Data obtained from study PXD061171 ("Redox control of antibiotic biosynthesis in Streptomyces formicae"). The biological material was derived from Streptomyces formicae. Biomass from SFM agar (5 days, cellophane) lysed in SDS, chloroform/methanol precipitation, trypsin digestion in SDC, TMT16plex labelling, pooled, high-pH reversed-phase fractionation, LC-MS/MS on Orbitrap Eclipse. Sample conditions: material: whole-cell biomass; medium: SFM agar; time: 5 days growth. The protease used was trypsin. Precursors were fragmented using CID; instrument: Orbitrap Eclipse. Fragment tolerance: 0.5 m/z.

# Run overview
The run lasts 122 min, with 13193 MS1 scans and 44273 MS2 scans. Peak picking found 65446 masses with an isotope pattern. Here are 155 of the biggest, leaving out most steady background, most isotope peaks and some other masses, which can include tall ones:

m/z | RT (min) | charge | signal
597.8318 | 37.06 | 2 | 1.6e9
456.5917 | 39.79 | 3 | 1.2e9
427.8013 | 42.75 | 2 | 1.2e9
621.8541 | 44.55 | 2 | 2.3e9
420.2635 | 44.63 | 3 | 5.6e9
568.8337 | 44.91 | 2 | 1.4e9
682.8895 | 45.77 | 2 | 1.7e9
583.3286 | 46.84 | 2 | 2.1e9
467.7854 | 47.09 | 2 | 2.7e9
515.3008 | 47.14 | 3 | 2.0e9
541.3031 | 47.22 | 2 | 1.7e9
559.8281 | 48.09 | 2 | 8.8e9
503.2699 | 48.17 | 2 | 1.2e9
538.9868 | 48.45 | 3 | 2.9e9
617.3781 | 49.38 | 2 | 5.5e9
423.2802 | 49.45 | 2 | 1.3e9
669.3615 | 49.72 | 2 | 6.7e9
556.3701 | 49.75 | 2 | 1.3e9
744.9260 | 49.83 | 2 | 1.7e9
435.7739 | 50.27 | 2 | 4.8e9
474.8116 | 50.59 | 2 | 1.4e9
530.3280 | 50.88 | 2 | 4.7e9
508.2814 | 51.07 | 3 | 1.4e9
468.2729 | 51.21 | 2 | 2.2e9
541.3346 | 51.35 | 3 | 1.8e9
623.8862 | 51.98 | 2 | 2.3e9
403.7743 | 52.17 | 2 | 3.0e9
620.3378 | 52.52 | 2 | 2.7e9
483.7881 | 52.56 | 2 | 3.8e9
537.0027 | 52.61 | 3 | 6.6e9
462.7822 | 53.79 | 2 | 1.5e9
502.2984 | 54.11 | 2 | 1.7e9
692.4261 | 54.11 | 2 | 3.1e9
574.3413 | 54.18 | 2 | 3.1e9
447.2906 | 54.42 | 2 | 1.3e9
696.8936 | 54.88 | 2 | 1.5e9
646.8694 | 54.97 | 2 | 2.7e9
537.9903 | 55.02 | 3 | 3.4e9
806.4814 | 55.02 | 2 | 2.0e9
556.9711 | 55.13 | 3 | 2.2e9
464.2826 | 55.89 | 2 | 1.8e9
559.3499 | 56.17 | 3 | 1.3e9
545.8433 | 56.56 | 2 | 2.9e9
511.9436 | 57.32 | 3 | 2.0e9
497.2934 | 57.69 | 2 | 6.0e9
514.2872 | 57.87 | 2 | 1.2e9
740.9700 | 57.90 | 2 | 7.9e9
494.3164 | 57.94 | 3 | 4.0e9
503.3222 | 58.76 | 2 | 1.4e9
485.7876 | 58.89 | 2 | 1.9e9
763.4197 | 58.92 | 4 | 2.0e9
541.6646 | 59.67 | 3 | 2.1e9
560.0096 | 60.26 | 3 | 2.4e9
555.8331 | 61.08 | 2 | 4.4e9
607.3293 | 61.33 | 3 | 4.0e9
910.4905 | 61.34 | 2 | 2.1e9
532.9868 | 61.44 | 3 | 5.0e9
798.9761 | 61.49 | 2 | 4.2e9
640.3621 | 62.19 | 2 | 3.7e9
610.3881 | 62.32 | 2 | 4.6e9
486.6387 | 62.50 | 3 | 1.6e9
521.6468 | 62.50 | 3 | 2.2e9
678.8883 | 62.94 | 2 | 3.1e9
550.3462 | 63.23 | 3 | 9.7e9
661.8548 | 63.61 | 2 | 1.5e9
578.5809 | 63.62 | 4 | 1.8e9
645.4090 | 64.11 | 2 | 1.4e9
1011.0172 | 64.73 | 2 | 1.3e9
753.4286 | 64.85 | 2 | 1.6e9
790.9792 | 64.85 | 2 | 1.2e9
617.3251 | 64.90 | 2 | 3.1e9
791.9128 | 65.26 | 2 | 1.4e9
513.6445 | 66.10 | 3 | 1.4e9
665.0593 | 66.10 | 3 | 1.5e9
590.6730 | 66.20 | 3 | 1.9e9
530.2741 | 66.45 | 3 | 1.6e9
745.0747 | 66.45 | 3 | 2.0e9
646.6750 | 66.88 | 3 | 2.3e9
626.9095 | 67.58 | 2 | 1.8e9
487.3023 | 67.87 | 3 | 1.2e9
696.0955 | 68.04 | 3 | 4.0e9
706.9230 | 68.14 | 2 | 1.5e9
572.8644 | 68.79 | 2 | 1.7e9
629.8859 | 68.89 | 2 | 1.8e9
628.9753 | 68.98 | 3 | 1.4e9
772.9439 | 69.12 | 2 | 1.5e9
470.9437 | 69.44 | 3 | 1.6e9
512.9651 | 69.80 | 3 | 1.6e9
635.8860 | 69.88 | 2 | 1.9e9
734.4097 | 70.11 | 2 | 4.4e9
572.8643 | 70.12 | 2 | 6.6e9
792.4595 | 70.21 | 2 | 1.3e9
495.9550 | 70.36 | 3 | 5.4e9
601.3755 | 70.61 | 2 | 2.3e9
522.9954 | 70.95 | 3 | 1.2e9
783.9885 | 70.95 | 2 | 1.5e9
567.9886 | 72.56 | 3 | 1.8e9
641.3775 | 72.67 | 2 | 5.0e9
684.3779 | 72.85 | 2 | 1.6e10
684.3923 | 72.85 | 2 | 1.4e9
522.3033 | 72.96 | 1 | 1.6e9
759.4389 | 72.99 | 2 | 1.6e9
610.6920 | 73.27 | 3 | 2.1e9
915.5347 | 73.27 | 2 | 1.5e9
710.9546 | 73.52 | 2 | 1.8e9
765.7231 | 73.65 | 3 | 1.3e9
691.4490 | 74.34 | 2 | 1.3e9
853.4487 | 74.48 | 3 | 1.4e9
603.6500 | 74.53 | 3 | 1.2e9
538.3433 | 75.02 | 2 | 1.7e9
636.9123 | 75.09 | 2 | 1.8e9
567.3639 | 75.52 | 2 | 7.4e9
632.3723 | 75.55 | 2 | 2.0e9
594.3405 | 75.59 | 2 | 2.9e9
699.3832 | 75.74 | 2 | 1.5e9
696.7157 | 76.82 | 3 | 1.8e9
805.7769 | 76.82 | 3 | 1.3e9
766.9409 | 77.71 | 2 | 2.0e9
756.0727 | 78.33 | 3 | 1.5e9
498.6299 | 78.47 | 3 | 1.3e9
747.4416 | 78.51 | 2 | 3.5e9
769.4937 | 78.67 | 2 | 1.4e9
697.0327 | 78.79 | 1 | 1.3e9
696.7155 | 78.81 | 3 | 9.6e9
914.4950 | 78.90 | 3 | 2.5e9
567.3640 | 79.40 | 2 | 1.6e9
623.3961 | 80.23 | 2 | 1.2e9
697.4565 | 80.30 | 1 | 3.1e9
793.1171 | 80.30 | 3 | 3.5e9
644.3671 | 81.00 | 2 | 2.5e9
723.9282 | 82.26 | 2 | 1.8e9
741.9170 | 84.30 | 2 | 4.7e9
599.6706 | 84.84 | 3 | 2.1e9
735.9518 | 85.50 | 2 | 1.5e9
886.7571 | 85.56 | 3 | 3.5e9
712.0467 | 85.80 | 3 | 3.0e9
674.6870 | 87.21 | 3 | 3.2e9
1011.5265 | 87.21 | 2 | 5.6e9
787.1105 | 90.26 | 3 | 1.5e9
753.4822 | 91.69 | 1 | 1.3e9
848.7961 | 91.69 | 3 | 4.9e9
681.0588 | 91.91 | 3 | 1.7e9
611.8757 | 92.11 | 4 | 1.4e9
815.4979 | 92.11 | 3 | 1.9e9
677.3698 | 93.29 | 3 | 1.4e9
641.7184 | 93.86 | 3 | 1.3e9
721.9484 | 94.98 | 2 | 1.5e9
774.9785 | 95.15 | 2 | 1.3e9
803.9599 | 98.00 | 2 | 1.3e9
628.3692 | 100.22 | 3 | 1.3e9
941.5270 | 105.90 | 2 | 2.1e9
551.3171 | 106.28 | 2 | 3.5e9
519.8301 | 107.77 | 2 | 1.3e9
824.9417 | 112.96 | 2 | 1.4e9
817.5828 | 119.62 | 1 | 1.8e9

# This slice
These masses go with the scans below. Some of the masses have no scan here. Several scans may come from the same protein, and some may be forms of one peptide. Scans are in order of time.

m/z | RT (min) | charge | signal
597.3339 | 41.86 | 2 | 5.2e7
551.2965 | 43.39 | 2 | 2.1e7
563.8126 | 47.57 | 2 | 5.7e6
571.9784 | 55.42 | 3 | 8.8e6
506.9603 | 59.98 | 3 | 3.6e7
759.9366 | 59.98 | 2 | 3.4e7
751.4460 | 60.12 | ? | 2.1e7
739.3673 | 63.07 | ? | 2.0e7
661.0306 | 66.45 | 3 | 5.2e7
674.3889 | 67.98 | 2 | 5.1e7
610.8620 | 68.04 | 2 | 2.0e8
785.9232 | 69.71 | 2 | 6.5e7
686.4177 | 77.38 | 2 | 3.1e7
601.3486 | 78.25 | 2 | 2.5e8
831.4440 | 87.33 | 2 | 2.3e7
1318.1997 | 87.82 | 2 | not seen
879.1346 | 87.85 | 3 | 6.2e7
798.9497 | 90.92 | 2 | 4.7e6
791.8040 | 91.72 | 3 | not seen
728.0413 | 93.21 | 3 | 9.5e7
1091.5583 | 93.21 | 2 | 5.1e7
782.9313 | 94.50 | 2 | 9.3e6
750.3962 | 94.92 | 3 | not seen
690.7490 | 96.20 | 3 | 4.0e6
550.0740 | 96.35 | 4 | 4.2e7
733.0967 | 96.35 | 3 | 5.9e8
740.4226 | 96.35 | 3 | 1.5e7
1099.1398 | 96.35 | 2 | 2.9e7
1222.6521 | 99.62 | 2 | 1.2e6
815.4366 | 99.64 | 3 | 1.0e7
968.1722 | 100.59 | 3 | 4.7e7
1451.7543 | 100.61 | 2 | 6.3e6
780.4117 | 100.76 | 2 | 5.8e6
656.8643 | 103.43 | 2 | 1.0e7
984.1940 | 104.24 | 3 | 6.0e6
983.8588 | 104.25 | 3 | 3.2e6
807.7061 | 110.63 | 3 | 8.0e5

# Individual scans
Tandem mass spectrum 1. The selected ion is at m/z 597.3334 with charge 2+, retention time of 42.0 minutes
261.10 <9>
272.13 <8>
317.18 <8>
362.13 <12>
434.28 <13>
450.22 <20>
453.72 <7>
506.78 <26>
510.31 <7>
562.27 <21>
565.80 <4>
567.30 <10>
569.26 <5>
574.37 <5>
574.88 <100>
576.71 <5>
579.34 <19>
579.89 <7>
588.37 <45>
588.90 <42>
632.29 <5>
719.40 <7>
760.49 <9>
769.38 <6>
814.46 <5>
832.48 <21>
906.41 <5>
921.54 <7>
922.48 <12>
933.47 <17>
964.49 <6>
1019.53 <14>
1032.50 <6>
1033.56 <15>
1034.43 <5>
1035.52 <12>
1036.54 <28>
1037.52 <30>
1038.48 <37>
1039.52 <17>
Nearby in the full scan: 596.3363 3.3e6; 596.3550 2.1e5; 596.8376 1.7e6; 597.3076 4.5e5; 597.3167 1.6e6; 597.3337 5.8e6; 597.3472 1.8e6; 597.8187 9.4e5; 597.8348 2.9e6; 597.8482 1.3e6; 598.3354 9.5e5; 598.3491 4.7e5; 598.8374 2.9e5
Candidate: [+304.2071]-GLWVDSGR - 75%
From: TerD family protein (J4032_25750, A0ABY3WV62), if the peptide is right
Peaks accounted for:
ion	m/z
b1	362.13
y4	434.28
p-H2O^2	588.37
y6	719.40
b4	760.49
y7-H2O	814.46
y7	832.48
b7	1019.53

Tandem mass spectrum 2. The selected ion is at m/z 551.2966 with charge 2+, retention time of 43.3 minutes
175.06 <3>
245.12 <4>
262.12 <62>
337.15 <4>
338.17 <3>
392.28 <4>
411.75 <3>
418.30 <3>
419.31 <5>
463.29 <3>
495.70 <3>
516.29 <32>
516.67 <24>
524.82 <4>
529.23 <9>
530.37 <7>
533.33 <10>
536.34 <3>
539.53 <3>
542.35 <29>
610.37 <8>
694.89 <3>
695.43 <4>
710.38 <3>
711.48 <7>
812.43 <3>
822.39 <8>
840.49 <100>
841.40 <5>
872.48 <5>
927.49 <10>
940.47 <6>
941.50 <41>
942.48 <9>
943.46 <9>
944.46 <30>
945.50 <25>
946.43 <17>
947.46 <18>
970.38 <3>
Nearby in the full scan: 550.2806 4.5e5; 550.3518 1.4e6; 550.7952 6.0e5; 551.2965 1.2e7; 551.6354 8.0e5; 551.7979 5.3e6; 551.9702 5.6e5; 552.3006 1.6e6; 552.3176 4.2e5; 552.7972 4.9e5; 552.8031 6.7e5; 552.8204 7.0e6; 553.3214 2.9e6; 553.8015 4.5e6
Candidate: [+304.2071]-SAFTESR - 99%
From: Putative ABC transporter ATP-binding protein (KY5_3245c, A0A291Q9V4)
Peaks accounted for:
ion	m/z
y1	175.06
y2-NH3	245.12
y2	262.12
b1	392.28
b2	463.29
p-H2O^2	542.35
b3	610.37
y6	710.38
b4	711.48
a5	812.43
b5-H2O	822.39
b5	840.49
b5 isotope	841.40
b6	927.49

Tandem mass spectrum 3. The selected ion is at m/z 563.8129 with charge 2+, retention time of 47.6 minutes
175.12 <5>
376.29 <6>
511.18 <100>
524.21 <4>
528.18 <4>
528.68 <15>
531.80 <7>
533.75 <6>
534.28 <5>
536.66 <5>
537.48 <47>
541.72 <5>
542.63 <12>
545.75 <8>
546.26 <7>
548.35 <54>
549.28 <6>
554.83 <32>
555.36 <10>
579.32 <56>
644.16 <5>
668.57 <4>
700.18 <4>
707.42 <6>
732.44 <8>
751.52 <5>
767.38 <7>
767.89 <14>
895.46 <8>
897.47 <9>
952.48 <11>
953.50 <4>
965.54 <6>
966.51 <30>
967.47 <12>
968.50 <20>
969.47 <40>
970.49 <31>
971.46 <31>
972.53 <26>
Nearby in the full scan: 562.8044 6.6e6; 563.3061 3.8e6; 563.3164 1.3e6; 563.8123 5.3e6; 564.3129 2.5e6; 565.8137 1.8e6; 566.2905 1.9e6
Candidate: [+304.2071]-GADLAYGR - 90%
From: Putative methyltransferase (KY5_7899, A0A291QN09)
Peaks accounted for:
ion	m/z
y1	175.12
b3	548.35
b3 isotope	549.28
p-H2O^2	554.83
y5	579.32
b5	732.44
b6	895.46
b7	952.48
b7 isotope	953.50

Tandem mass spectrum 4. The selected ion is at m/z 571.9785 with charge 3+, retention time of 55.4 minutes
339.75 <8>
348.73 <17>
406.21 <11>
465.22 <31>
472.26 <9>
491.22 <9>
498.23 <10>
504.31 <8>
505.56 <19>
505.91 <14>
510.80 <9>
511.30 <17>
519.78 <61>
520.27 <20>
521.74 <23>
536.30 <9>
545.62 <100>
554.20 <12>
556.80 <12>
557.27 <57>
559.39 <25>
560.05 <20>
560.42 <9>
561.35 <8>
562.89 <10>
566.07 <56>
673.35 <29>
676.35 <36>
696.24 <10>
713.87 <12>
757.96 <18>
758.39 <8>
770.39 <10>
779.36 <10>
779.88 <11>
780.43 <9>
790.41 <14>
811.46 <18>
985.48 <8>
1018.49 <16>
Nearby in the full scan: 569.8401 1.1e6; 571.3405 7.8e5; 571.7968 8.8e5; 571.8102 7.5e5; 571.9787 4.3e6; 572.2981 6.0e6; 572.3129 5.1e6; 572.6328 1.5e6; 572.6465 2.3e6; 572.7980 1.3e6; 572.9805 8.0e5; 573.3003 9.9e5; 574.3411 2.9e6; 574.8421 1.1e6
Candidate: [+304.2071]-AQGDGGLDHSALLR - 99%
From: 2-hydroxy-3-oxopropionate reductase (J4032_12145, A0ABY3WLH4)
Peaks accounted for:
ion	m/z
y6-H2O^2	339.75
y6^2	348.73
y7^2	406.21
y4	472.26
y9^2	491.22
b2	504.31
y10-H2O^2	510.80
y10^2	519.78
y5	559.39
p-H2O^3	566.07
b4	676.35
b12^2	713.87
b13^2	770.39
b6	790.41
y7	811.46
b8	1018.49

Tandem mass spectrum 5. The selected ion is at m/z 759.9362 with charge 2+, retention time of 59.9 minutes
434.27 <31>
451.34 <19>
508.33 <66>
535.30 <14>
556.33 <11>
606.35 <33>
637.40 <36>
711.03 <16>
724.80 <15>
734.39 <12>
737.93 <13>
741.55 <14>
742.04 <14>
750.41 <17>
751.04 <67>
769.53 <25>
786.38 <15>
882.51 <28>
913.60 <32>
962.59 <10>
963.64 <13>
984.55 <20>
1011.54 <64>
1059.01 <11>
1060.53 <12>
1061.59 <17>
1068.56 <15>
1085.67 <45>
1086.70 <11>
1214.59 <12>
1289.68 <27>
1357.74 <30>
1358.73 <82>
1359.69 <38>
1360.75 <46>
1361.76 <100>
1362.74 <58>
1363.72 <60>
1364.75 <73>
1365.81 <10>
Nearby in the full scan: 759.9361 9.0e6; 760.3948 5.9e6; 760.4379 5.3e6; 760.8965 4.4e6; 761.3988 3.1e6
Candidate: [+304.2071]-ETAYLEGK[+304.2071] - 99%
From: Transposase (putative) YhgA-like domain-containing protein (KY5_3642c, A0A291QA41)
Peaks accounted for:
ion	m/z
b1	434.27
y1	451.34
y2	508.33
b2	535.30
b3	606.35
y3	637.40
y4	750.41
p-H2O^2	751.04
b4	769.53
b5	882.51
y5	913.60
y6	984.55
b6	1011.54
b7	1068.56
y7	1085.67
y7 isotope	1086.70

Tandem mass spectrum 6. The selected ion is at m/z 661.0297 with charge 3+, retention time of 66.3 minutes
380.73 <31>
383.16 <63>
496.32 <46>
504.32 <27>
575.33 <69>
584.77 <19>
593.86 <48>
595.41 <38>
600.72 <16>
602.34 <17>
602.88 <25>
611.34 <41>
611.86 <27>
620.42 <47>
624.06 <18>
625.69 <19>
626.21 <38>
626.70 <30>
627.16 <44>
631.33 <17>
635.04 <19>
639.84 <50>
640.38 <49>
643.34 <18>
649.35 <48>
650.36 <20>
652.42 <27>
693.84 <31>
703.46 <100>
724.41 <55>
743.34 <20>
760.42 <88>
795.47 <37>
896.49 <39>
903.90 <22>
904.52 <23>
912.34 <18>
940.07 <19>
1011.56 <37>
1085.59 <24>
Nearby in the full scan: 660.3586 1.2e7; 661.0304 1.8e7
Candidate: [+304.2071]-QAAQGPLDTAEVLAHR - 99%
From: PF00070 family, FAD-dependent NAD(P)-disulfide oxidoreductase (KY5_7475, A0A291QM00)
Peaks accounted for:
ion	m/z
y3	383.16
y4	496.32
b2	504.32
b3	575.33
b9-H2O^2	584.77
b9^2	593.86
y5	595.41
y11-H2O^2	602.34
y11^2	611.34
b10-H2O^2	620.42
y12-NH3^2 or y12-H2O^2	631.33
y12^2	639.84
b11^2	693.84
b4	703.46
y6	724.41
b12^2 or b5-NH3	743.34
b5	760.42
y7	795.47
y8	896.49
b15^2	903.90
y9	1011.56
b8	1085.59

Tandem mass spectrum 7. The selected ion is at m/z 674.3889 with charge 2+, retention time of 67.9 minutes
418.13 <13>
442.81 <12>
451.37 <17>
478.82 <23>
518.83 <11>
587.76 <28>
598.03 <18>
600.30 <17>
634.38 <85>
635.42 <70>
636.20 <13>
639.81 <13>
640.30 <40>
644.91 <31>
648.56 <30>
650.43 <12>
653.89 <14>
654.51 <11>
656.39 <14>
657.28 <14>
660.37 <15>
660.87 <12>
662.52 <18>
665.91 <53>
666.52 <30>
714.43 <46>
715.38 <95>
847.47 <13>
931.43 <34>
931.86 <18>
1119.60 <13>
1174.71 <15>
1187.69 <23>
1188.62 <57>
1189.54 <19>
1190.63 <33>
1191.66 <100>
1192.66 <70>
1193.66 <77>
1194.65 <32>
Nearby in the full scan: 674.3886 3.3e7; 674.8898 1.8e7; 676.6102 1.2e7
Candidate: no peptide assigned

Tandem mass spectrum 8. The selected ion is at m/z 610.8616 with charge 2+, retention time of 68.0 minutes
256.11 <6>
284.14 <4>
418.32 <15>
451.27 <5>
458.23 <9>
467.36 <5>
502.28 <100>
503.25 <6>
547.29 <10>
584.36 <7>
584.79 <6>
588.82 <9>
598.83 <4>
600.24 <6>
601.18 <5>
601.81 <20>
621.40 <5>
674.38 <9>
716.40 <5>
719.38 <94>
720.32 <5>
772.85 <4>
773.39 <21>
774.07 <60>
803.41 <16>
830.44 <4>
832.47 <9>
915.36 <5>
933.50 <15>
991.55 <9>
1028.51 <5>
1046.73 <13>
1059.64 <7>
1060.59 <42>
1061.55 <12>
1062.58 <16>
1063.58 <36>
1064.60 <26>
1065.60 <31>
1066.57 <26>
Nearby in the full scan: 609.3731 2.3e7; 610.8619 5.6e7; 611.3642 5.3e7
Candidate: [+304.2071]-IEGDLTLR - 99%
From: Uncharacterized protein (KY5_6033, A0A291QH70)
Peaks accounted for:
ion	m/z
b1	418.32
y4	502.28
y4 isotope	503.25
b2	547.29
y5-NH3	600.24
p-H2O^2	601.81
y6	674.38
b4	719.38
b4 isotope	720.32
y7	803.41
b5	832.47
b6-H2O	915.36
b6	933.50
b7-H2O	1028.51
b7	1046.73

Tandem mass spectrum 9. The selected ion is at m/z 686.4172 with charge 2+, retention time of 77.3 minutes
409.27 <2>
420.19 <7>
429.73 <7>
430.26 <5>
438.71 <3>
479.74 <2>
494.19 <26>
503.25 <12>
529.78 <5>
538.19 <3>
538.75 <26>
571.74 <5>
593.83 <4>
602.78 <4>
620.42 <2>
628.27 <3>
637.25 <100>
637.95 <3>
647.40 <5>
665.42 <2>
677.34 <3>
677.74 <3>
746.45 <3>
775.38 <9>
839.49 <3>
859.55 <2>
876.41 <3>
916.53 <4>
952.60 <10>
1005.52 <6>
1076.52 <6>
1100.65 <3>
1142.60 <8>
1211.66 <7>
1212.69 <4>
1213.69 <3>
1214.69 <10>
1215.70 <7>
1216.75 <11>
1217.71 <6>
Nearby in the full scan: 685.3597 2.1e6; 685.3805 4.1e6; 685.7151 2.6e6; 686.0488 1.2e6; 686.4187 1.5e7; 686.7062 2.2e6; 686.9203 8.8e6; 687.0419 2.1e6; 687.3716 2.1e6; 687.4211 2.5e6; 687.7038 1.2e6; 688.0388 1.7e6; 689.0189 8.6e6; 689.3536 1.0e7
Candidate: [+304.2071]-DLAAALVAAPR - 90%
From: Enoyl-CoA hydratase (KY5_1755c, A0A291Q5L4)
Peaks accounted for:
ion	m/z
a4	647.40
b5	746.45
y9	839.49
b6	859.55
y10	952.60
b9	1100.65

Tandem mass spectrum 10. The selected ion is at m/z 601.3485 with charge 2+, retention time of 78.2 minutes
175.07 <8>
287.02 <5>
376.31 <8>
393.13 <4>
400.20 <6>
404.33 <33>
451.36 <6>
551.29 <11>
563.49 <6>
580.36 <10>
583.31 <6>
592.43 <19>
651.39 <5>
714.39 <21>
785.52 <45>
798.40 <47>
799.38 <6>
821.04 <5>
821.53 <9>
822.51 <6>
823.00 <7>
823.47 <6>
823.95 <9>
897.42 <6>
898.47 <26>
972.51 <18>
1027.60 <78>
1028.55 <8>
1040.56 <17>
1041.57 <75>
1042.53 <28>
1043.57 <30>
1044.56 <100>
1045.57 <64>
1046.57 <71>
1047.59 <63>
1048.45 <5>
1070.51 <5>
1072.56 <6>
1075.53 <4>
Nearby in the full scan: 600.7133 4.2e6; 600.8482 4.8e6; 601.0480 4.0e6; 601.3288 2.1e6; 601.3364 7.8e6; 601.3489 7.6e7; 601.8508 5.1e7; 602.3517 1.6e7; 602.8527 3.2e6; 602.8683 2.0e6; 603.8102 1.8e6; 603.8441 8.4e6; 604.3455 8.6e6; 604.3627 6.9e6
Candidate: [+304.2071]-VFYALER - 99%
From: Ribosomal silencing factor RsfS (rsfS, A0A291Q8A2)
Peaks accounted for:
ion	m/z
y1	175.07
a1	376.31
y3-NH3	400.20
b1	404.33
b2	551.29
p-H2O^2	592.43
y5	651.39
b3	714.39
b4	785.52
y6	798.40
y6 isotope	799.38
b5	898.47
b6	1027.60
b6 isotope	1028.55

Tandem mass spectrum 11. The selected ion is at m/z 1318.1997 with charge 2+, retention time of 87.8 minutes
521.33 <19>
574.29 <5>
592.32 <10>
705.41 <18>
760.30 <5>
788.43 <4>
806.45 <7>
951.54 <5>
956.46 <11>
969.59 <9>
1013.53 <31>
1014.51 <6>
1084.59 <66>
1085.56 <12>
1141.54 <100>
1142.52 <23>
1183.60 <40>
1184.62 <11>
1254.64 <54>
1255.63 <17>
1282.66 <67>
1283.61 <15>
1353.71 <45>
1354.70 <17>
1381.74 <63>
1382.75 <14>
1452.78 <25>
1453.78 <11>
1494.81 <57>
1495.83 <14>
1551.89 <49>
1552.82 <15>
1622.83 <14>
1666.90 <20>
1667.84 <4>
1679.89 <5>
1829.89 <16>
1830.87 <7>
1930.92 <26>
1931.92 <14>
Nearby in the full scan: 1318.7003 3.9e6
Candidate: [+304.2071]-TDAITYDVVVIGAGPVGENVADR - 99%
From: PF00070 family, FAD-dependent NAD(P)-disulfide oxidoreductase (KY5_7475, A0A291QM00)
Peaks accounted for:
ion	m/z
b2	521.33
b3	592.32
b4	705.41
y7	760.30
b5-H2O	788.43
b5	806.45
b6-H2O	951.54
y9	956.46
b6	969.59
y10	1013.53
y10 isotope	1014.51
b7 or y11	1084.59
y12	1141.54
y12 isotope	1142.52
b8	1183.60
b8 isotope	1184.62
y13	1254.64
y13 isotope	1255.63
b9	1282.66
b9 isotope	1283.61
y14	1353.71
y14 isotope	1354.70
b10	1381.74
b10 isotope	1382.75
y15	1452.78
y15 isotope	1453.78
b11	1494.81
b11 isotope	1495.83
y16	1551.89
y16 isotope	1552.82
b13	1622.83
y17	1666.90
y17 isotope	1667.84
b14	1679.89
y18	1829.89
y18 isotope	1830.87
y19	1930.92
y19 isotope	1931.92

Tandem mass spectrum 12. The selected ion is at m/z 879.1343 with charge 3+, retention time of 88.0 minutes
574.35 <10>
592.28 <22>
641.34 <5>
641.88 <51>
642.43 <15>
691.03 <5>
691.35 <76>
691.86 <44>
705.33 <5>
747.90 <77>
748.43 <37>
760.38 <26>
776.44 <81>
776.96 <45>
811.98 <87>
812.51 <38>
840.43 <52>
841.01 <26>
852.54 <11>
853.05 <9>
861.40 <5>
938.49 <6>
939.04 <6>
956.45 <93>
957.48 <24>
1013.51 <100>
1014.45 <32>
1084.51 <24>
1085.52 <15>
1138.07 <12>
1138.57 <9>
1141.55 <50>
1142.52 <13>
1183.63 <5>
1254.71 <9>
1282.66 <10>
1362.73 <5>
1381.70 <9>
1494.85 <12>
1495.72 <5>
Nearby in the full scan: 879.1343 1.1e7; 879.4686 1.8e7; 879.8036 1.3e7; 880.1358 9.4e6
Same neutral mass as scan 11, at another charge and at about the same time. Recurring here: that scan's b8, b9, b10, b11, y7, y9, y10 and y12.
Candidate: [+304.2071]-TDAITYDVVVIGAGPVGENVADR - 99%
From: PF00070 family, FAD-dependent NAD(P)-disulfide oxidoreductase (KY5_7475, A0A291QM00)
Peaks accounted for:
ion	m/z
y5 or b3-H2O	574.35
b3	592.28
b9^2	641.88
b10^2	691.35
b4	705.33
b11^2	747.90
y7	760.38
y16^2 or b12^2	776.44
b13^2	811.98
b14^2	840.43
y9	956.45
y9 isotope	957.48
y10	1013.51
y10 isotope	1014.45
y11 or b7	1084.51
b20^2	1138.07
y12	1141.55
y12 isotope	1142.52
b8	1183.63
y13 or a9	1254.71
b9	1282.66
b10	1381.70
b11	1494.85
b11 isotope	1495.72

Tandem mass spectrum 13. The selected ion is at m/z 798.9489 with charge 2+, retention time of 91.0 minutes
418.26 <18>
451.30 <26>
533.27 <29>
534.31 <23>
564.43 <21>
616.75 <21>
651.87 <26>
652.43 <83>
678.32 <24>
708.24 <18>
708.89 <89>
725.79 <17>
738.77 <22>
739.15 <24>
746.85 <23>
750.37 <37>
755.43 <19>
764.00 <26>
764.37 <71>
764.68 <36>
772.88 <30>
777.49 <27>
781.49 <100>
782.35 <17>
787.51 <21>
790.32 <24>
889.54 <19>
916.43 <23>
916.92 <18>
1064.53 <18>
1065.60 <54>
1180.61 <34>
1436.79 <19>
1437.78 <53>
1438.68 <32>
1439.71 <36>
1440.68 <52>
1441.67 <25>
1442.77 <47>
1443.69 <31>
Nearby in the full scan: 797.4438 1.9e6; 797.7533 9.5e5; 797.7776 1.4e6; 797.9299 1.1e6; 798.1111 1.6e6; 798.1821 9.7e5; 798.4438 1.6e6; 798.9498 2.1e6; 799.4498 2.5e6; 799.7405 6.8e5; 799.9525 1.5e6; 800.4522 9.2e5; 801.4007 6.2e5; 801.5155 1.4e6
Candidate: [+304.2071]-LDELLFQSATR - 50%
From: HAD-superfamily hydrolase subfamily IA, variant 3 (KY5_7256, A0A291QLC2), if the peptide is right
Peaks accounted for:
ion	m/z
b1	418.26
b2	533.27
y9	1064.53

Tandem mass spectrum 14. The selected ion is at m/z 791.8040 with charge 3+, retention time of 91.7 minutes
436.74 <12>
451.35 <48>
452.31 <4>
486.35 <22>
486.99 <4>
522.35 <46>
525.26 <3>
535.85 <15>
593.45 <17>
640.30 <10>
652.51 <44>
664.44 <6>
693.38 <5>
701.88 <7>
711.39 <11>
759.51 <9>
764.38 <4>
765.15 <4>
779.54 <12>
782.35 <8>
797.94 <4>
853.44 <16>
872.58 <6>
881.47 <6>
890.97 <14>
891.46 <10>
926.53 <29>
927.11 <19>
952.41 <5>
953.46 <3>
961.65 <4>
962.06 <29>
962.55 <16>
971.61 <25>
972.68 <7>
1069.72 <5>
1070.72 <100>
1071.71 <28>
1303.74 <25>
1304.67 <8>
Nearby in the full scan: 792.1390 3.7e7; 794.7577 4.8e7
Candidate: [+304.2071]-VGLANLVVPADQLDAAAK[+304.2071] - 99%
From: Enoyl-CoA hydratase (KY5_1755c, A0A291Q5L4)
Peaks accounted for:
ion	m/z
y1	451.35
y1 isotope	452.31
b7^2	486.35
y2	522.35
b8^2	535.85
y3	593.45
y10^2	652.51
y4	664.44
y11^2	701.88
b5	759.51
y5	779.54
b13^2	797.94
b6	872.58
b15^2	890.97
b16^2	926.53
b17^2	962.06
b7	971.61
b7 isotope	972.68
b8	1070.72
b8 isotope	1071.71
y10	1303.74
y10 isotope	1304.67

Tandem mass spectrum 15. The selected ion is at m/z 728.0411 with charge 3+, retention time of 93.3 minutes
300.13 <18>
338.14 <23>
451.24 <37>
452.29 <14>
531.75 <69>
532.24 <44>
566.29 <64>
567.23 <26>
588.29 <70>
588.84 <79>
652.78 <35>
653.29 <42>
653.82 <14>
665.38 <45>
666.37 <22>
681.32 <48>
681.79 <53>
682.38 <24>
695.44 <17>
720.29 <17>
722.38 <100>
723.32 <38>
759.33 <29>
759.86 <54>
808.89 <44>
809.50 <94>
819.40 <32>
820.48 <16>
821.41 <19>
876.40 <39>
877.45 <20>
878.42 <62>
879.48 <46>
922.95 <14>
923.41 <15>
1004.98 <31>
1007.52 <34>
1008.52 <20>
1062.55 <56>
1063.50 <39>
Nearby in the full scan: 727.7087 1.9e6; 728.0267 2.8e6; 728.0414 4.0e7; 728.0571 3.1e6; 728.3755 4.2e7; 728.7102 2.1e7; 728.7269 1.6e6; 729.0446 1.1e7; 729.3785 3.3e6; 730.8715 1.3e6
Candidate: [+304.2071]-DDGQVGWLEGVGVDLYR - 99%
From: PF00070 family, FAD-dependent NAD(P)-disulfide oxidoreductase (KY5_7475, A0A291QM00)
Peaks accounted for:
ion	m/z
y2	338.14
y3	451.24
y3 isotope	452.29
y4	566.29
y4 isotope	567.23
b8^2	588.29
b9^2	653.29
y5	665.38
y5 isotope	666.37
b10^2	681.79
b4	720.29
y6	722.38
y6 isotope	723.32
b12^2	759.86
b13^2	808.89
b5	819.40
b5 isotope	820.48
y7	821.41
b6	876.40
b6 isotope	877.45
y8	878.42
b15^2	923.41
b16^2	1004.98
y9	1007.52
y9 isotope	1008.52
b7	1062.55
b7 isotope	1063.50

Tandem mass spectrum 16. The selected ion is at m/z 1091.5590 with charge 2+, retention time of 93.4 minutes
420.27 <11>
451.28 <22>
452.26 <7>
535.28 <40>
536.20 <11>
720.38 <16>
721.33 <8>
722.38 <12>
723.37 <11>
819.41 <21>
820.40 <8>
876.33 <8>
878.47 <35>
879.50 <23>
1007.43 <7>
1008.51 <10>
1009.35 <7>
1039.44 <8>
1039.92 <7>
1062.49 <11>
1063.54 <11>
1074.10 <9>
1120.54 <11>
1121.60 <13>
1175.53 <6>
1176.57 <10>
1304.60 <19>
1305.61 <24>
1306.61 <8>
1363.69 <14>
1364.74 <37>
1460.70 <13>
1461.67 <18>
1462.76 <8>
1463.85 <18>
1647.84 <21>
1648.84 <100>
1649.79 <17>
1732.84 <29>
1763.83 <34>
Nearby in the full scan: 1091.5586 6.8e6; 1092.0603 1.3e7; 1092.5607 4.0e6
The same neutral mass as scan 15, in a different charge state and at about the same time. Shared peaks include scan 15's b4, b5, b6, b7, y3, y6, y8 and y9.
Candidate: [+304.2071]-DDGQVGWLEGVGVDLYR - 99%
From: PF00070 family, FAD-dependent NAD(P)-disulfide oxidoreductase (KY5_7475, A0A291QM00)
Peaks accounted for:
ion	m/z
b1	420.27
y3	451.28
y3 isotope	452.26
b2	535.28
b2 isotope	536.20
b4	720.38
b4 isotope	721.33
y6	722.38
b5	819.41
b5 isotope	820.40
b6	876.33
y8	878.47
y8 isotope	879.50
y9	1007.43
b7	1062.49
y10	1120.54
b8	1175.53
b9	1304.60
y12	1363.69
b11	1460.70
y13	1462.76
y15	1647.84

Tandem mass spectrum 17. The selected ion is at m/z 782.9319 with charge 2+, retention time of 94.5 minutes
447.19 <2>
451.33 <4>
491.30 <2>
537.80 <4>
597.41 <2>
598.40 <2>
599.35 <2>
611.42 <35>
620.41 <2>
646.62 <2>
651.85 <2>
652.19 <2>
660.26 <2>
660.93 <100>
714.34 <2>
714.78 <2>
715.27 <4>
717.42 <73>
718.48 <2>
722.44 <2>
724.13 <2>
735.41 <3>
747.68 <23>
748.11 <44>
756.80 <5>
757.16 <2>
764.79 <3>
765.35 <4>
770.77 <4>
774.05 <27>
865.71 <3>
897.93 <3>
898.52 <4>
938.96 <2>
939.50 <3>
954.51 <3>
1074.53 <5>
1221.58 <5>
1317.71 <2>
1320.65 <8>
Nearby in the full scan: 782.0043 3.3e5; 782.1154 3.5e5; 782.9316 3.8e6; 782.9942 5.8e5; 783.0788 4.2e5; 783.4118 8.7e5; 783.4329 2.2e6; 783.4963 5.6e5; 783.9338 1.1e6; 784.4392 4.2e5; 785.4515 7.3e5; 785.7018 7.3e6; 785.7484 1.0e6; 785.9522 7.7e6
Candidate: [+304.2071]-SVEDPNQFVLL - 99%
From: Antibiotic biosynthesis monooxygenase (KY5_4705, A0A291QE38)
Peaks accounted for:
ion	m/z
b4-H2O	717.42
b4-H2O isotope	718.48
b4	735.41
p-H2O^2	774.05
b8	1221.58
b9	1320.65

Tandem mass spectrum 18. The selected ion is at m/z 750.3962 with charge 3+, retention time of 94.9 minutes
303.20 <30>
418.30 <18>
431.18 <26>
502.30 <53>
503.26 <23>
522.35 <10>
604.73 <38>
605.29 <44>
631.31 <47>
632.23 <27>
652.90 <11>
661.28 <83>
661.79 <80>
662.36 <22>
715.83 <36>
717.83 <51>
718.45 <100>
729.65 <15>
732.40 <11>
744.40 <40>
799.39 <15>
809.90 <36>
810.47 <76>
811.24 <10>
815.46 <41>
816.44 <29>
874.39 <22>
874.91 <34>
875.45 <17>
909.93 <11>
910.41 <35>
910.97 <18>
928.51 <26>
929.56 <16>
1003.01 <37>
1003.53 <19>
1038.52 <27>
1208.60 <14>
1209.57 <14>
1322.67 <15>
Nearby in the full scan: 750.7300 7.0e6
Candidate: [+304.2071]-IGPSDGDDFLLAIEAQGAR - 99%
From: Transposase (putative) YhgA-like domain-containing protein (KY5_3642c, A0A291QA41)
Peaks accounted for:
ion	m/z
y3	303.20
b1	418.30
y4	431.18
y5	502.30
y5 isotope	503.26
b9^2	605.29
y6	631.31
b10^2	661.28
b11^2	717.83
y7	744.40
b13^2	809.90
y8	815.46
b14^2	874.91
b15^2	910.41
y9 or b7-H2O	928.51
b17^2	1003.01
b18^2	1038.52
b9	1208.60

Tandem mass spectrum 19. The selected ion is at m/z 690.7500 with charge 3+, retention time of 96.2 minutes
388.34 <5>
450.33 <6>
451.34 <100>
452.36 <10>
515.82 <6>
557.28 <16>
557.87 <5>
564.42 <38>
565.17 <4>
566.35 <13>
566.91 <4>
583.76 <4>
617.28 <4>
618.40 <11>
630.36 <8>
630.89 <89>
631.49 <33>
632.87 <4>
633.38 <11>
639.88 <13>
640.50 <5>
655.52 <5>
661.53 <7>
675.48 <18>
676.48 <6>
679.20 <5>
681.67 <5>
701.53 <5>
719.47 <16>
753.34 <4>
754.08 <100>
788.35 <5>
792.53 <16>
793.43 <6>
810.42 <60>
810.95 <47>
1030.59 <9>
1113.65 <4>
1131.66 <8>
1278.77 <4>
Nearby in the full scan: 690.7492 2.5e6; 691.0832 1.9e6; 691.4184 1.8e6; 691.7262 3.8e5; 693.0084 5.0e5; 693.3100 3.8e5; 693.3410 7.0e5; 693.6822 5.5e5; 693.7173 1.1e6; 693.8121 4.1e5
Candidate: [+304.2071]-SLITPDVTFVELK[+304.2071] - 99%
From: Carrier domain-containing protein (KY5_3453, A0A291Q9U1)
Peaks accounted for:
ion	m/z
y1	451.34
y1 isotope	452.36
b7^2	515.82
b8-H2O^2	557.28
y2	564.42
b8^2	566.35
b3	618.40
b9-H2O^2	630.89
b9^2	639.88
y3-H2O	675.48
b4-H2O	701.53
b4	719.47
b11^2	754.08
y4	792.53
y4 isotope	793.43
b12^2	810.42
b7	1030.59
b8-H2O	1113.65
b8	1131.66
b9	1278.77

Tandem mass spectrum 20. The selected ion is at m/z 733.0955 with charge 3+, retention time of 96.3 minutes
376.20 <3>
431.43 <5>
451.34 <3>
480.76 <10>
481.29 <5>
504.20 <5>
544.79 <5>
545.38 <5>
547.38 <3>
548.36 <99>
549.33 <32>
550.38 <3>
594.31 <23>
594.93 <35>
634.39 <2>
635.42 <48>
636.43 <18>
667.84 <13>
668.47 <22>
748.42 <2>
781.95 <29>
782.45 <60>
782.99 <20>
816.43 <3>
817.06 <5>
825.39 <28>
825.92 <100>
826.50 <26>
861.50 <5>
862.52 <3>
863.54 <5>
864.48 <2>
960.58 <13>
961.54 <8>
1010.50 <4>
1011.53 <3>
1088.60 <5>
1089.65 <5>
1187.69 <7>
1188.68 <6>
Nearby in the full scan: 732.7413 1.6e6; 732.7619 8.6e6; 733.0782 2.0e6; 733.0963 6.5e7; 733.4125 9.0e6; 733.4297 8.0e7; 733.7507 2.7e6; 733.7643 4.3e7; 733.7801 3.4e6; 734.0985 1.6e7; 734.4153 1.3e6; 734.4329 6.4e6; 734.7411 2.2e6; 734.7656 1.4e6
Candidate: [+304.2071]-SDQLLVQVFEVSPK[+304.2071] - 99%
From: LysM domain-containing protein (KY5_7199c, A0A291QL12)
Peaks accounted for:
ion	m/z
y1	451.34
b6^2	480.76
b7^2	544.79
y2	548.36
y2 isotope	549.33
b8^2	594.31
y3	635.42
y3 isotope	636.43
b9^2	667.84
b4	748.42
y11^2 or b11^2	781.95
b12-H2O^2	816.43
b12^2	825.92
b5	861.50
b5 isotope	862.52
y5	863.54
y5 isotope	864.48
b6	960.58
b6 isotope	961.54
y6	1010.50
y6 isotope	1011.53
b7	1088.60
b8	1187.69
b8 isotope	1188.68

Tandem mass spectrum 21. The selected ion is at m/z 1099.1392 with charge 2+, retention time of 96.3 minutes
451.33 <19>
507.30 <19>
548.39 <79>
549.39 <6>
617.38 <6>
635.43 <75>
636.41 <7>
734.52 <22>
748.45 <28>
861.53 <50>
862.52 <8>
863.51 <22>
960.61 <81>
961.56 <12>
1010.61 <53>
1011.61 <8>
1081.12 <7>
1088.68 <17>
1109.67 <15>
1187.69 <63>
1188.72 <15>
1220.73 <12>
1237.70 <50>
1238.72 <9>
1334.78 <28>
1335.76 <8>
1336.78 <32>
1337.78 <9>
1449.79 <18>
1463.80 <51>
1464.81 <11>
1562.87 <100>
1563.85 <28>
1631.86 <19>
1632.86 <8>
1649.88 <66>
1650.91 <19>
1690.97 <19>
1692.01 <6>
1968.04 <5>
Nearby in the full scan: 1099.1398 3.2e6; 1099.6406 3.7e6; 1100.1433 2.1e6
Same neutral mass as scan 20, at another charge and at about the same time. Recurring here: scan 20's b6, b7, b8, y1, y2, y3, y5 and y6.
Candidate: [+304.2071]-SDQLLVQVFEVSPK[+304.2071] - 99%
From: LysM domain-containing protein (KY5_7199c, A0A291QL12)
Peaks accounted for:
ion	m/z
y1	451.33
b2	507.30
y2	548.39
y2 isotope	549.39
y3	635.43
y3 isotope	636.41
y4	734.52
b4	748.45
b5	861.53
b5 isotope	862.52
y5	863.51
b6	960.61
b6 isotope	961.56
y6	1010.61
y6 isotope	1011.61
b7	1088.68
y7	1109.67
b8	1187.69
b8 isotope	1188.72
y8-NH3	1220.73
y8	1237.70
y8 isotope	1238.72
b9	1334.78
b9 isotope	1335.76
y9	1336.78
y9 isotope	1337.78
y10	1449.79
b10	1463.80
b10 isotope	1464.81
y11 or b11	1562.87
b12-H2O	1631.86
b12	1649.88
b12 isotope	1650.91
y12	1690.97
y12 isotope	1692.01

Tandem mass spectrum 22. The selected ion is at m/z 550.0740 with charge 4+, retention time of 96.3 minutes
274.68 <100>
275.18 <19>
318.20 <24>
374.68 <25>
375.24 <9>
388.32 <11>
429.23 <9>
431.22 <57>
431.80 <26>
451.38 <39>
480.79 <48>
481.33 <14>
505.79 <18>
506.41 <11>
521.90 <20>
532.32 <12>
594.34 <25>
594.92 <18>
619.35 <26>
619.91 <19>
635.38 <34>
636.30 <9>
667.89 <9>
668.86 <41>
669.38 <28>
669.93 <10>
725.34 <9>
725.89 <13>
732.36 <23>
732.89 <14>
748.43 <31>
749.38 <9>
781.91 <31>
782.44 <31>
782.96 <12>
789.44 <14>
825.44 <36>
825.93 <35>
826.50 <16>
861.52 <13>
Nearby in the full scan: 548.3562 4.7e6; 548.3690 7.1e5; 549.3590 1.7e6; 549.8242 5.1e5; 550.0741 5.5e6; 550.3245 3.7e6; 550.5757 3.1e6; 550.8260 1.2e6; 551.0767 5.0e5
Same neutral mass as scan 20, in a different charge state and at about the same time. The peaks in common include scan 20's b4, b5, b8^2, b9^2, b12^2 and y1.
Candidate: [+304.2071]-SDQLLVQVFEVSPK[+304.2071] - 99%
From: LysM domain-containing protein (KY5_7199c, A0A291QL12)
Peaks accounted for:
ion	m/z
y2^2	274.68
y3^2 or b3^2	318.20
y1	451.38
y6^2	505.79
b8^2	594.34
y8^2	619.35
y3 or b3	635.38
b9^2	667.89
y9^2	668.86
y10^2	725.89
b10^2	732.36
b4	748.43
b4 isotope	749.38
b11^2 or y11^2	781.91
b12^2	825.44
b5	861.52

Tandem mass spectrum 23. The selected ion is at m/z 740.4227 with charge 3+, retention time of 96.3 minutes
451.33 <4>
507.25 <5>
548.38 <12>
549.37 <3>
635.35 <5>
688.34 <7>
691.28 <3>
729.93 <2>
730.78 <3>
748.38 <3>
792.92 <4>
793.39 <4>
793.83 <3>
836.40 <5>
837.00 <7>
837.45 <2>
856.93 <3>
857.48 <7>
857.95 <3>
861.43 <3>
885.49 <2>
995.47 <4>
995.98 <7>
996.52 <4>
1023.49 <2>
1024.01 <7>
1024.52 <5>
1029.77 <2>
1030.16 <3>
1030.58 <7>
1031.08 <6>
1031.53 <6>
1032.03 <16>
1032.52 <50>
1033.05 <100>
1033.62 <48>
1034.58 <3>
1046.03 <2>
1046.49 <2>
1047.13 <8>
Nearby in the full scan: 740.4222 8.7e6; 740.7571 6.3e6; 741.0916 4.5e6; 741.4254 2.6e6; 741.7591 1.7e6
Compared with scan 22, the neutral mass is about 21.98 Da heavier. The peaks in common include scan 22's b4, b5 and y1. Shifted by that mass, divided by the ion's charge: scan 22's b12^2 to 836.40.
Candidate: [+304.2071]-SDQLLVQVFEVSPK[+304.2071] and a sodium ion in place of a proton (+21.982 Da), position not fixed by the fragments - 90%
From: LysM domain-containing protein (KY5_7199c, A0A291QL12)
Peaks accounted for:
ion	m/z
y1	451.33
b2	507.25
y2	548.38
y2 isotope	549.37
b4	748.38
b12^2	836.40
b5	861.43
y5	885.49
y6	1032.52

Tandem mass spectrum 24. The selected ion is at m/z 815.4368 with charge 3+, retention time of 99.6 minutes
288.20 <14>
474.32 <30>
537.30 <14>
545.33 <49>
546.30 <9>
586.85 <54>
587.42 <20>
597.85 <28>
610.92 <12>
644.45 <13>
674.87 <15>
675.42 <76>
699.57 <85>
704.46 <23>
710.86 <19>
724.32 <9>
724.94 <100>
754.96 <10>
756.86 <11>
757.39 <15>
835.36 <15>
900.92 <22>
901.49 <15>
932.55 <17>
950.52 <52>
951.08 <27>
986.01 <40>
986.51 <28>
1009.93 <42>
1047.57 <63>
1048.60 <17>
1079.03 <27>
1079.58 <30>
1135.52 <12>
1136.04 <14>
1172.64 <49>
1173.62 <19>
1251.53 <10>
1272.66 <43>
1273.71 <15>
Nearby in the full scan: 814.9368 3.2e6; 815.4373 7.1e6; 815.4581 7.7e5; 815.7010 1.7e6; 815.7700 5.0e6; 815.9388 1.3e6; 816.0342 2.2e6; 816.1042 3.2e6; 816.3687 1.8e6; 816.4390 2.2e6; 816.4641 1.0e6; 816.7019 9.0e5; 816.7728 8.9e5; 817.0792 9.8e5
Candidate: [+304.2071]-SQALLDDPQPC[+57.0215]SALVAWLR - 99%
From: Transcriptional regulator, TetR family (KY5_5054c, A0A291QEN8)
Peaks accounted for:
ion	m/z
y2	288.20
y3	474.32
y4	545.33
y4 isotope	546.30
y10^2	586.85
y5	644.45
y12^2	699.57
b4	704.46
b13-H2O^2	835.36
b14^2	900.92
b6	932.55
b15^2	950.52
b16^2	986.01
b7	1047.57
b7 isotope	1048.60
b17^2	1079.03
b18^2	1136.04
y10	1172.64
y10 isotope	1173.62
b9	1272.66
b9 isotope	1273.71

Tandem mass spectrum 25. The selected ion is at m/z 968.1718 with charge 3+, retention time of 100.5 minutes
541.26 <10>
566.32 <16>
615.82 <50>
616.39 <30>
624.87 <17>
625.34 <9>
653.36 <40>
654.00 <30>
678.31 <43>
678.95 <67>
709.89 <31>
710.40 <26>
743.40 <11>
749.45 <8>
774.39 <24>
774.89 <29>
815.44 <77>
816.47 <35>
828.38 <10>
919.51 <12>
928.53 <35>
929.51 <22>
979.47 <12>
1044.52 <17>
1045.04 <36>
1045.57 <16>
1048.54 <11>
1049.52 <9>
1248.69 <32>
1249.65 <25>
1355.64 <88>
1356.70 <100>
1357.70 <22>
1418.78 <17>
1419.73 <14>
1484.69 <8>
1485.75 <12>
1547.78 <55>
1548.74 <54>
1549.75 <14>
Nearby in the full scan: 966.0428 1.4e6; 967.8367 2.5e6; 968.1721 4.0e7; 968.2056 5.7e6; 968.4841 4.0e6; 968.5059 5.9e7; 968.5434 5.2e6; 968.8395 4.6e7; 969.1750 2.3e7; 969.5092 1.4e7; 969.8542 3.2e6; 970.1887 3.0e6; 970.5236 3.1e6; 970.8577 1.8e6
Candidate: [+304.2071]-TDDIGLETVGLEPGSWLPVDESLR - 90%
From: PF00070 family, FAD-dependent NAD(P)-disulfide oxidoreductase (KY5_7475, A0A291QM00)
Peaks accounted for:
ion	m/z
b9^2	624.87
b10^2	653.36
y12^2	678.31
b11^2	709.89
b4	749.45
b12^2	774.89
y7	815.44
y7 isotope	816.47
y15^2	828.38
b6	919.51
y8	928.53
y8 isotope	929.51
b16-H2O^2 or b16-NH3^2	979.47
b17^2	1045.04
b7	1048.54
b7 isotope	1049.52
b9	1248.69
b9 isotope	1249.65
y12	1355.64
b11	1418.78
b11 isotope	1419.73
y13	1484.69
b12	1547.78
b12 isotope	1548.74

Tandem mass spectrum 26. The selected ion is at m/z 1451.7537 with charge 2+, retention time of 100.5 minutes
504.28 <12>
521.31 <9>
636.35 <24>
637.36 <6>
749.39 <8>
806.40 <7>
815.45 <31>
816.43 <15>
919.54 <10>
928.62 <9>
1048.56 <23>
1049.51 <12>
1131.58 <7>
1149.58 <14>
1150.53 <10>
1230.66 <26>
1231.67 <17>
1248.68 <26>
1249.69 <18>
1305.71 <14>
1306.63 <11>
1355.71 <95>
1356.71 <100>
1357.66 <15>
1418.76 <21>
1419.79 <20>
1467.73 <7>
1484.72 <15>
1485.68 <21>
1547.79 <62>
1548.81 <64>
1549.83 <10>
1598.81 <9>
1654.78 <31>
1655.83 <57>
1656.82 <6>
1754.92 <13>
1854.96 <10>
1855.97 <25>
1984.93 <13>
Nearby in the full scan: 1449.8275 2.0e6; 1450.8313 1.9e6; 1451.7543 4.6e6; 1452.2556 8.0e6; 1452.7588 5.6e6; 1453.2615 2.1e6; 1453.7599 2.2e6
Same neutral mass as scan 25, at another charge and at about the same time. The peaks in common include scan 25's b7, b9, b11, b12, y7, y8, y12 and y13.
Candidate: [+304.2071]-TDDIGLETVGLEPGSWLPVDESLR - 99%
From: PF00070 family, FAD-dependent NAD(P)-disulfide oxidoreductase (KY5_7475, A0A291QM00)
Peaks accounted for:
ion	m/z
y4	504.28
b2	521.31
b3	636.35
b3 isotope	637.36
b4	749.39
b5	806.40
y7	815.45
y7 isotope	816.43
b6	919.54
y8	928.62
b7	1048.56
b7 isotope	1049.51
b8-H2O	1131.58
b8	1149.58
b8 isotope	1150.53
b9-H2O	1230.66
b9-H2O isotope	1231.67
b9	1248.68
b9 isotope	1249.69
b10	1305.71
b10 isotope	1306.63
y12	1355.71
y12 isotope	1356.71
b11	1418.76
b11 isotope	1419.79
y13-NH3	1467.73
y13	1484.72
b12	1547.79
b12 isotope	1548.81
y15	1654.78
y17	1854.96

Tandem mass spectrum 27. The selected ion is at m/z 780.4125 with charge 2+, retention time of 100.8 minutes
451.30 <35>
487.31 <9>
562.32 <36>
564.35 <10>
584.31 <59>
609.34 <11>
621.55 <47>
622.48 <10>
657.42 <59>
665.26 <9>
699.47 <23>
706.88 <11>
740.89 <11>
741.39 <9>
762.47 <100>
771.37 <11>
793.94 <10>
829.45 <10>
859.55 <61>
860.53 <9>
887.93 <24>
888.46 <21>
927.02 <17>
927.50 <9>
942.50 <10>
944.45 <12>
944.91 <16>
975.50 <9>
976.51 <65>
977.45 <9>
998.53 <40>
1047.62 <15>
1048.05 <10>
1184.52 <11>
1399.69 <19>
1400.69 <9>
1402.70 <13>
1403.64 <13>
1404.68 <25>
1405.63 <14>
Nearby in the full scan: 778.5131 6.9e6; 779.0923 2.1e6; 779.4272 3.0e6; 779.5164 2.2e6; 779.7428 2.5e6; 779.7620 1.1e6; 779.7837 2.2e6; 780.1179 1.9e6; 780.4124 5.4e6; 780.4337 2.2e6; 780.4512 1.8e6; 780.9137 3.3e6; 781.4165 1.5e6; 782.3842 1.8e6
Candidate: [+304.2071]-AADWIDYFVR - 90%
From: DUF4243 domain-containing protein (KY5_3413, A0A291Q9Q2)
Peaks accounted for:
ion	m/z
b3	562.32
y4	584.31
y5	699.47
p-H2O^2	771.37
b6	976.51
b6 isotope	977.45
y7	998.53
y9	1184.52

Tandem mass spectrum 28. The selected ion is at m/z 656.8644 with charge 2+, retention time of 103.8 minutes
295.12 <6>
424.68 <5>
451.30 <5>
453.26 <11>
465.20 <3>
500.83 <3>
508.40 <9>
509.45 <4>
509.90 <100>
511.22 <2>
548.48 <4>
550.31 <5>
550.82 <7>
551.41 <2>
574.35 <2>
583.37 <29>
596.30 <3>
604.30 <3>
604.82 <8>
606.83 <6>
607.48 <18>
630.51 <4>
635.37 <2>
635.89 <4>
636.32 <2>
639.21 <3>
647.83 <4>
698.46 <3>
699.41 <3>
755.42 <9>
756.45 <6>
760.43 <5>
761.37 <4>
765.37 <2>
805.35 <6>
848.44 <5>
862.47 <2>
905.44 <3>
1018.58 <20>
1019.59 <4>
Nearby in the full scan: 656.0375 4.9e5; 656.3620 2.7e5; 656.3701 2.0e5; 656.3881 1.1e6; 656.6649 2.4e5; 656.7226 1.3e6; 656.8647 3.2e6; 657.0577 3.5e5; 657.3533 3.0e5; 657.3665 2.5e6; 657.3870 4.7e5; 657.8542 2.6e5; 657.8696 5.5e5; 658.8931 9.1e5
Candidate: [+42.0106]-MSTVSGTRK[+304.2071] - 90%
From: Transport permease protein (KY5_5101, A0A291QEI6)
Peaks accounted for:
ion	m/z
y1	451.30
y2	607.48
p-H2O^2	647.83
y4	765.37
b8	862.47

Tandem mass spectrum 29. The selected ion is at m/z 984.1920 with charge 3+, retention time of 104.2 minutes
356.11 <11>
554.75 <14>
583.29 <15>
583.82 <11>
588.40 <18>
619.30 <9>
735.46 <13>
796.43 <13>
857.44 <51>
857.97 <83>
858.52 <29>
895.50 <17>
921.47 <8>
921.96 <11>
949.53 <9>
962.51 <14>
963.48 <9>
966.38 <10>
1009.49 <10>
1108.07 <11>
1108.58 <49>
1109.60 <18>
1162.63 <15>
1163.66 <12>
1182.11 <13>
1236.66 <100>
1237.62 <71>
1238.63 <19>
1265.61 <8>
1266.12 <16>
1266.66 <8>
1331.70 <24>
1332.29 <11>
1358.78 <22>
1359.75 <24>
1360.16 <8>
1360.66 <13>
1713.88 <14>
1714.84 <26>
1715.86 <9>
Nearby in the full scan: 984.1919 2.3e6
Candidate: [+304.2071]-TDGAFVNVGAPEEPVSLNLFSVIGGR via the M+1 peak - 80%; or [+304.2071]-TDGAFVN[+0.9840]VGAPEEPVSLNLFSVIGGR - 5%
From: alcohol dehydrogenase (NADP(+)) (KY5_5087c, A0A291QF92)
Peaks accounted for under the best match:
ion	m/z
b9^2	583.29
y6	588.40
y7	735.46
b5	796.43
y16^2	857.44
b6	895.50
y18^2	921.96
y9	962.51
y9 isotope	963.48
b7	1009.49
b19^2	1108.07
b8	1108.58
b8 isotope	1109.60
y11	1162.63
y11 isotope	1163.66
b20^2	1182.11
b10	1236.66
b10 isotope	1237.62
b22-H2O^2	1265.61
b23^2	1331.70
y13	1358.78
b24^2	1359.75
y16	1713.88

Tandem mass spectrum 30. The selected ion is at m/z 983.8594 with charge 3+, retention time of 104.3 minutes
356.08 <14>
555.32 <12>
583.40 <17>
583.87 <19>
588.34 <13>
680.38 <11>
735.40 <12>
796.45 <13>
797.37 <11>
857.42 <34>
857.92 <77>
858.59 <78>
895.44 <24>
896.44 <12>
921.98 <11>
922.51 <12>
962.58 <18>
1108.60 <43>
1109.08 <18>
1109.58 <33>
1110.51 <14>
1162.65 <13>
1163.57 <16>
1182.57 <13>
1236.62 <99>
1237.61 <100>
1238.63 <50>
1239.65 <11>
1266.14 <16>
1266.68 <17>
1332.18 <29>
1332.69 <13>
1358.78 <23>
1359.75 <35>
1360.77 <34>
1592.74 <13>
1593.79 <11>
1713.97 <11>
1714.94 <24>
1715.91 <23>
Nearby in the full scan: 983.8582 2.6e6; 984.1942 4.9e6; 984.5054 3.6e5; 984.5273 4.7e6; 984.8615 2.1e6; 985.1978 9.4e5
Candidate: [+304.2071]-TDGAFVNVGAPEEPVSLNLFSVIGGR - 90%
From: alcohol dehydrogenase (NADP(+)) (KY5_5087c, A0A291QF92)
Peaks accounted for:
ion	m/z
b9^2	583.40
y6	588.34
y13^2	680.38
y7	735.40
b5	796.45
y16^2	857.92
b6	895.44
b6 isotope	896.44
y18^2	921.98
y9	962.58
b8	1108.60
y11	1162.65
b10	1236.62
b22-H2O^2 or b22-NH3^2	1266.14
y13	1358.78
b24^2	1359.75
y16	1713.97

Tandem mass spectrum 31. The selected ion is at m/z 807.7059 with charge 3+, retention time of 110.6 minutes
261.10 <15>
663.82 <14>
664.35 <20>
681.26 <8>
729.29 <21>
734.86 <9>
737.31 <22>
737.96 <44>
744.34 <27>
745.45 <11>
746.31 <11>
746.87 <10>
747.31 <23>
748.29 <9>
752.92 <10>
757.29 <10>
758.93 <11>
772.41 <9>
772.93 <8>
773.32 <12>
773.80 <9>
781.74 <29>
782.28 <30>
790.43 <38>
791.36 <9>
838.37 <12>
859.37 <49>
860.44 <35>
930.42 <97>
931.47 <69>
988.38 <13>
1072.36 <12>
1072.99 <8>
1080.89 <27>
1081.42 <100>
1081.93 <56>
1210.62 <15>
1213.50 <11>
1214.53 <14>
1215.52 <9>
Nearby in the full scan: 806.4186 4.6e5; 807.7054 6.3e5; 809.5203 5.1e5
Candidate: unidentified

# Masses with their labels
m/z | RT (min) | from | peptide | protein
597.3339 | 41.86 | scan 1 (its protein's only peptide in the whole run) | [+304.2071]-GLWVDSGR (uncertain) | TerD family protein (A0ABY3WV62), if the peptide is right (rests on one peptide)
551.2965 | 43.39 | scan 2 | [+304.2071]-SAFTESR | Putative ABC transporter ATP-binding protein (A0A291Q9V4)
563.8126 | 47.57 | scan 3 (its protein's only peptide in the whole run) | [+304.2071]-GADLAYGR | Putative methyltransferase (A0A291QN09) (rests on one peptide)
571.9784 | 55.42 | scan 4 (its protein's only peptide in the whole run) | [+304.2071]-AQGDGGLDHSALLR | 2-hydroxy-3-oxopropionate reductase (A0ABY3WLH4) (rests on one peptide)
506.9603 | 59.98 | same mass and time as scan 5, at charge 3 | [+304.2071]-ETAYLEGK[+304.2071] | Transposase (putative) YhgA-like domain-containing protein (A0A291QA41)
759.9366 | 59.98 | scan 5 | [+304.2071]-ETAYLEGK[+304.2071] | Transposase (putative) YhgA-like domain-containing protein (A0A291QA41)
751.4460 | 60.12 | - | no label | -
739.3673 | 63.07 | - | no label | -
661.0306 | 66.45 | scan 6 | [+304.2071]-QAAQGPLDTAEVLAHR | PF00070 family, FAD-dependent NAD(P)-disulfide oxidoreductase (A0A291QM00)
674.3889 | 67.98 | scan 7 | no label | -
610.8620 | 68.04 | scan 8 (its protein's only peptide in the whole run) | [+304.2071]-IEGDLTLR | Uncharacterized protein (A0A291QH70) (rests on one peptide)
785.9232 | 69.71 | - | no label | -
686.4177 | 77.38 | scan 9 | [+304.2071]-DLAAALVAAPR | Enoyl-CoA hydratase (A0A291Q5L4)
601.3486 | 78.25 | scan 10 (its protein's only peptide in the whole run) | [+304.2071]-VFYALER | rsfS (rests on one peptide)
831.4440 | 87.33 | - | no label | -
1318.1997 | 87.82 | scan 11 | [+304.2071]-TDAITYDVVVIGAGPVGENVADR | PF00070 family, FAD-dependent NAD(P)-disulfide oxidoreductase (A0A291QM00)
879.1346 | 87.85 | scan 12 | [+304.2071]-TDAITYDVVVIGAGPVGENVADR | PF00070 family, FAD-dependent NAD(P)-disulfide oxidoreductase (A0A291QM00)
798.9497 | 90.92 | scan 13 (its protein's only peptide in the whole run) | [+304.2071]-LDELLFQSATR (uncertain) | HAD-superfamily hydrolase subfamily IA, variant 3 (A0A291QLC2), if the peptide is right (rests on one peptide)
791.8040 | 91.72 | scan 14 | [+304.2071]-VGLANLVVPADQLDAAAK[+304.2071] | Enoyl-CoA hydratase (A0A291Q5L4)
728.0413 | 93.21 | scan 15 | [+304.2071]-DDGQVGWLEGVGVDLYR | PF00070 family, FAD-dependent NAD(P)-disulfide oxidoreductase (A0A291QM00)
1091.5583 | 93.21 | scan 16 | [+304.2071]-DDGQVGWLEGVGVDLYR | PF00070 family, FAD-dependent NAD(P)-disulfide oxidoreductase (A0A291QM00)
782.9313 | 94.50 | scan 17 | [+304.2071]-SVEDPNQFVLL | Antibiotic biosynthesis monooxygenase (A0A291QE38)
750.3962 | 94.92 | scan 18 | [+304.2071]-IGPSDGDDFLLAIEAQGAR | Transposase (putative) YhgA-like domain-containing protein (A0A291QA41)
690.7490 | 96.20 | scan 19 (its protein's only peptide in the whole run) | [+304.2071]-SLITPDVTFVELK[+304.2071] | Carrier domain-containing protein (A0A291Q9U1) (rests on one peptide)
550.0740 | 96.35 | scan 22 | [+304.2071]-SDQLLVQVFEVSPK[+304.2071] | LysM domain-containing protein (A0A291QL12)
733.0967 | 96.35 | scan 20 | [+304.2071]-SDQLLVQVFEVSPK[+304.2071] | LysM domain-containing protein (A0A291QL12)
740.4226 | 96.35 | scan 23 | [+304.2071]-SDQLLVQVFEVSPK[+304.2071] and a sodium ion in place of a proton (+21.982 Da), position not fixed by the fragments | LysM domain-containing protein (A0A291QL12)
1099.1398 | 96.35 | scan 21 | [+304.2071]-SDQLLVQVFEVSPK[+304.2071] | LysM domain-containing protein (A0A291QL12)
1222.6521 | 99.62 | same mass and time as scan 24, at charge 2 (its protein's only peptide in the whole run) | [+304.2071]-SQALLDDPQPC[+57.0215]SALVAWLR | Transcriptional regulator, TetR family (A0A291QEN8) (rests on one peptide)
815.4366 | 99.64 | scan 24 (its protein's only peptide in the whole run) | [+304.2071]-SQALLDDPQPC[+57.0215]SALVAWLR | Transcriptional regulator, TetR family (A0A291QEN8) (rests on one peptide)
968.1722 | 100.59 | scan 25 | [+304.2071]-TDDIGLETVGLEPGSWLPVDESLR | PF00070 family, FAD-dependent NAD(P)-disulfide oxidoreductase (A0A291QM00)
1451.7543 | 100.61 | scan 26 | [+304.2071]-TDDIGLETVGLEPGSWLPVDESLR | PF00070 family, FAD-dependent NAD(P)-disulfide oxidoreductase (A0A291QM00)
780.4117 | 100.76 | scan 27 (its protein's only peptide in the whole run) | [+304.2071]-AADWIDYFVR | DUF4243 domain-containing protein (A0A291Q9Q2) (rests on one peptide)
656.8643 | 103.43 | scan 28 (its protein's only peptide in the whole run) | [+42.0106]-MSTVSGTRK[+304.2071] | Transport permease protein (A0A291QEI6) (rests on one peptide)
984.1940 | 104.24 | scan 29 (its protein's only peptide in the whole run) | [+304.2071]-TDGAFVNVGAPEEPVSLNLFSVIGGR via the M+1 peak (modification uncertain) | alcohol dehydrogenase (NADP(+)) (A0A291QF92) (rests on one peptide)
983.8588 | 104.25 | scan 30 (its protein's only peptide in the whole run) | [+304.2071]-TDGAFVNVGAPEEPVSLNLFSVIGGR | alcohol dehydrogenase (NADP(+)) (A0A291QF92) (rests on one peptide)
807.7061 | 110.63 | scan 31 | no label | -

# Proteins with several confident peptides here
- Scans 5 and 18: 2 peptides of Transposase (putative) YhgA-like domain-containing protein (KY5_3642c, A0A291QA41). These scans cover residues 60-78 and 228-235 of its 319 residues.
- Scans 6, 11, 12, 15, 16, 25 and 26: 4 peptides of PF00070 family, FAD-dependent NAD(P)-disulfide oxidoreductase (KY5_7475, A0A291QM00). These scans cover residues 2-24, 73-88, 97-113 and 275-298 of its 474 residues.
- Scans 9 and 14: 2 peptides of Enoyl-CoA hydratase (KY5_1755c, A0A291Q5L4). These scans cover residues 198-226 of its 267 residues.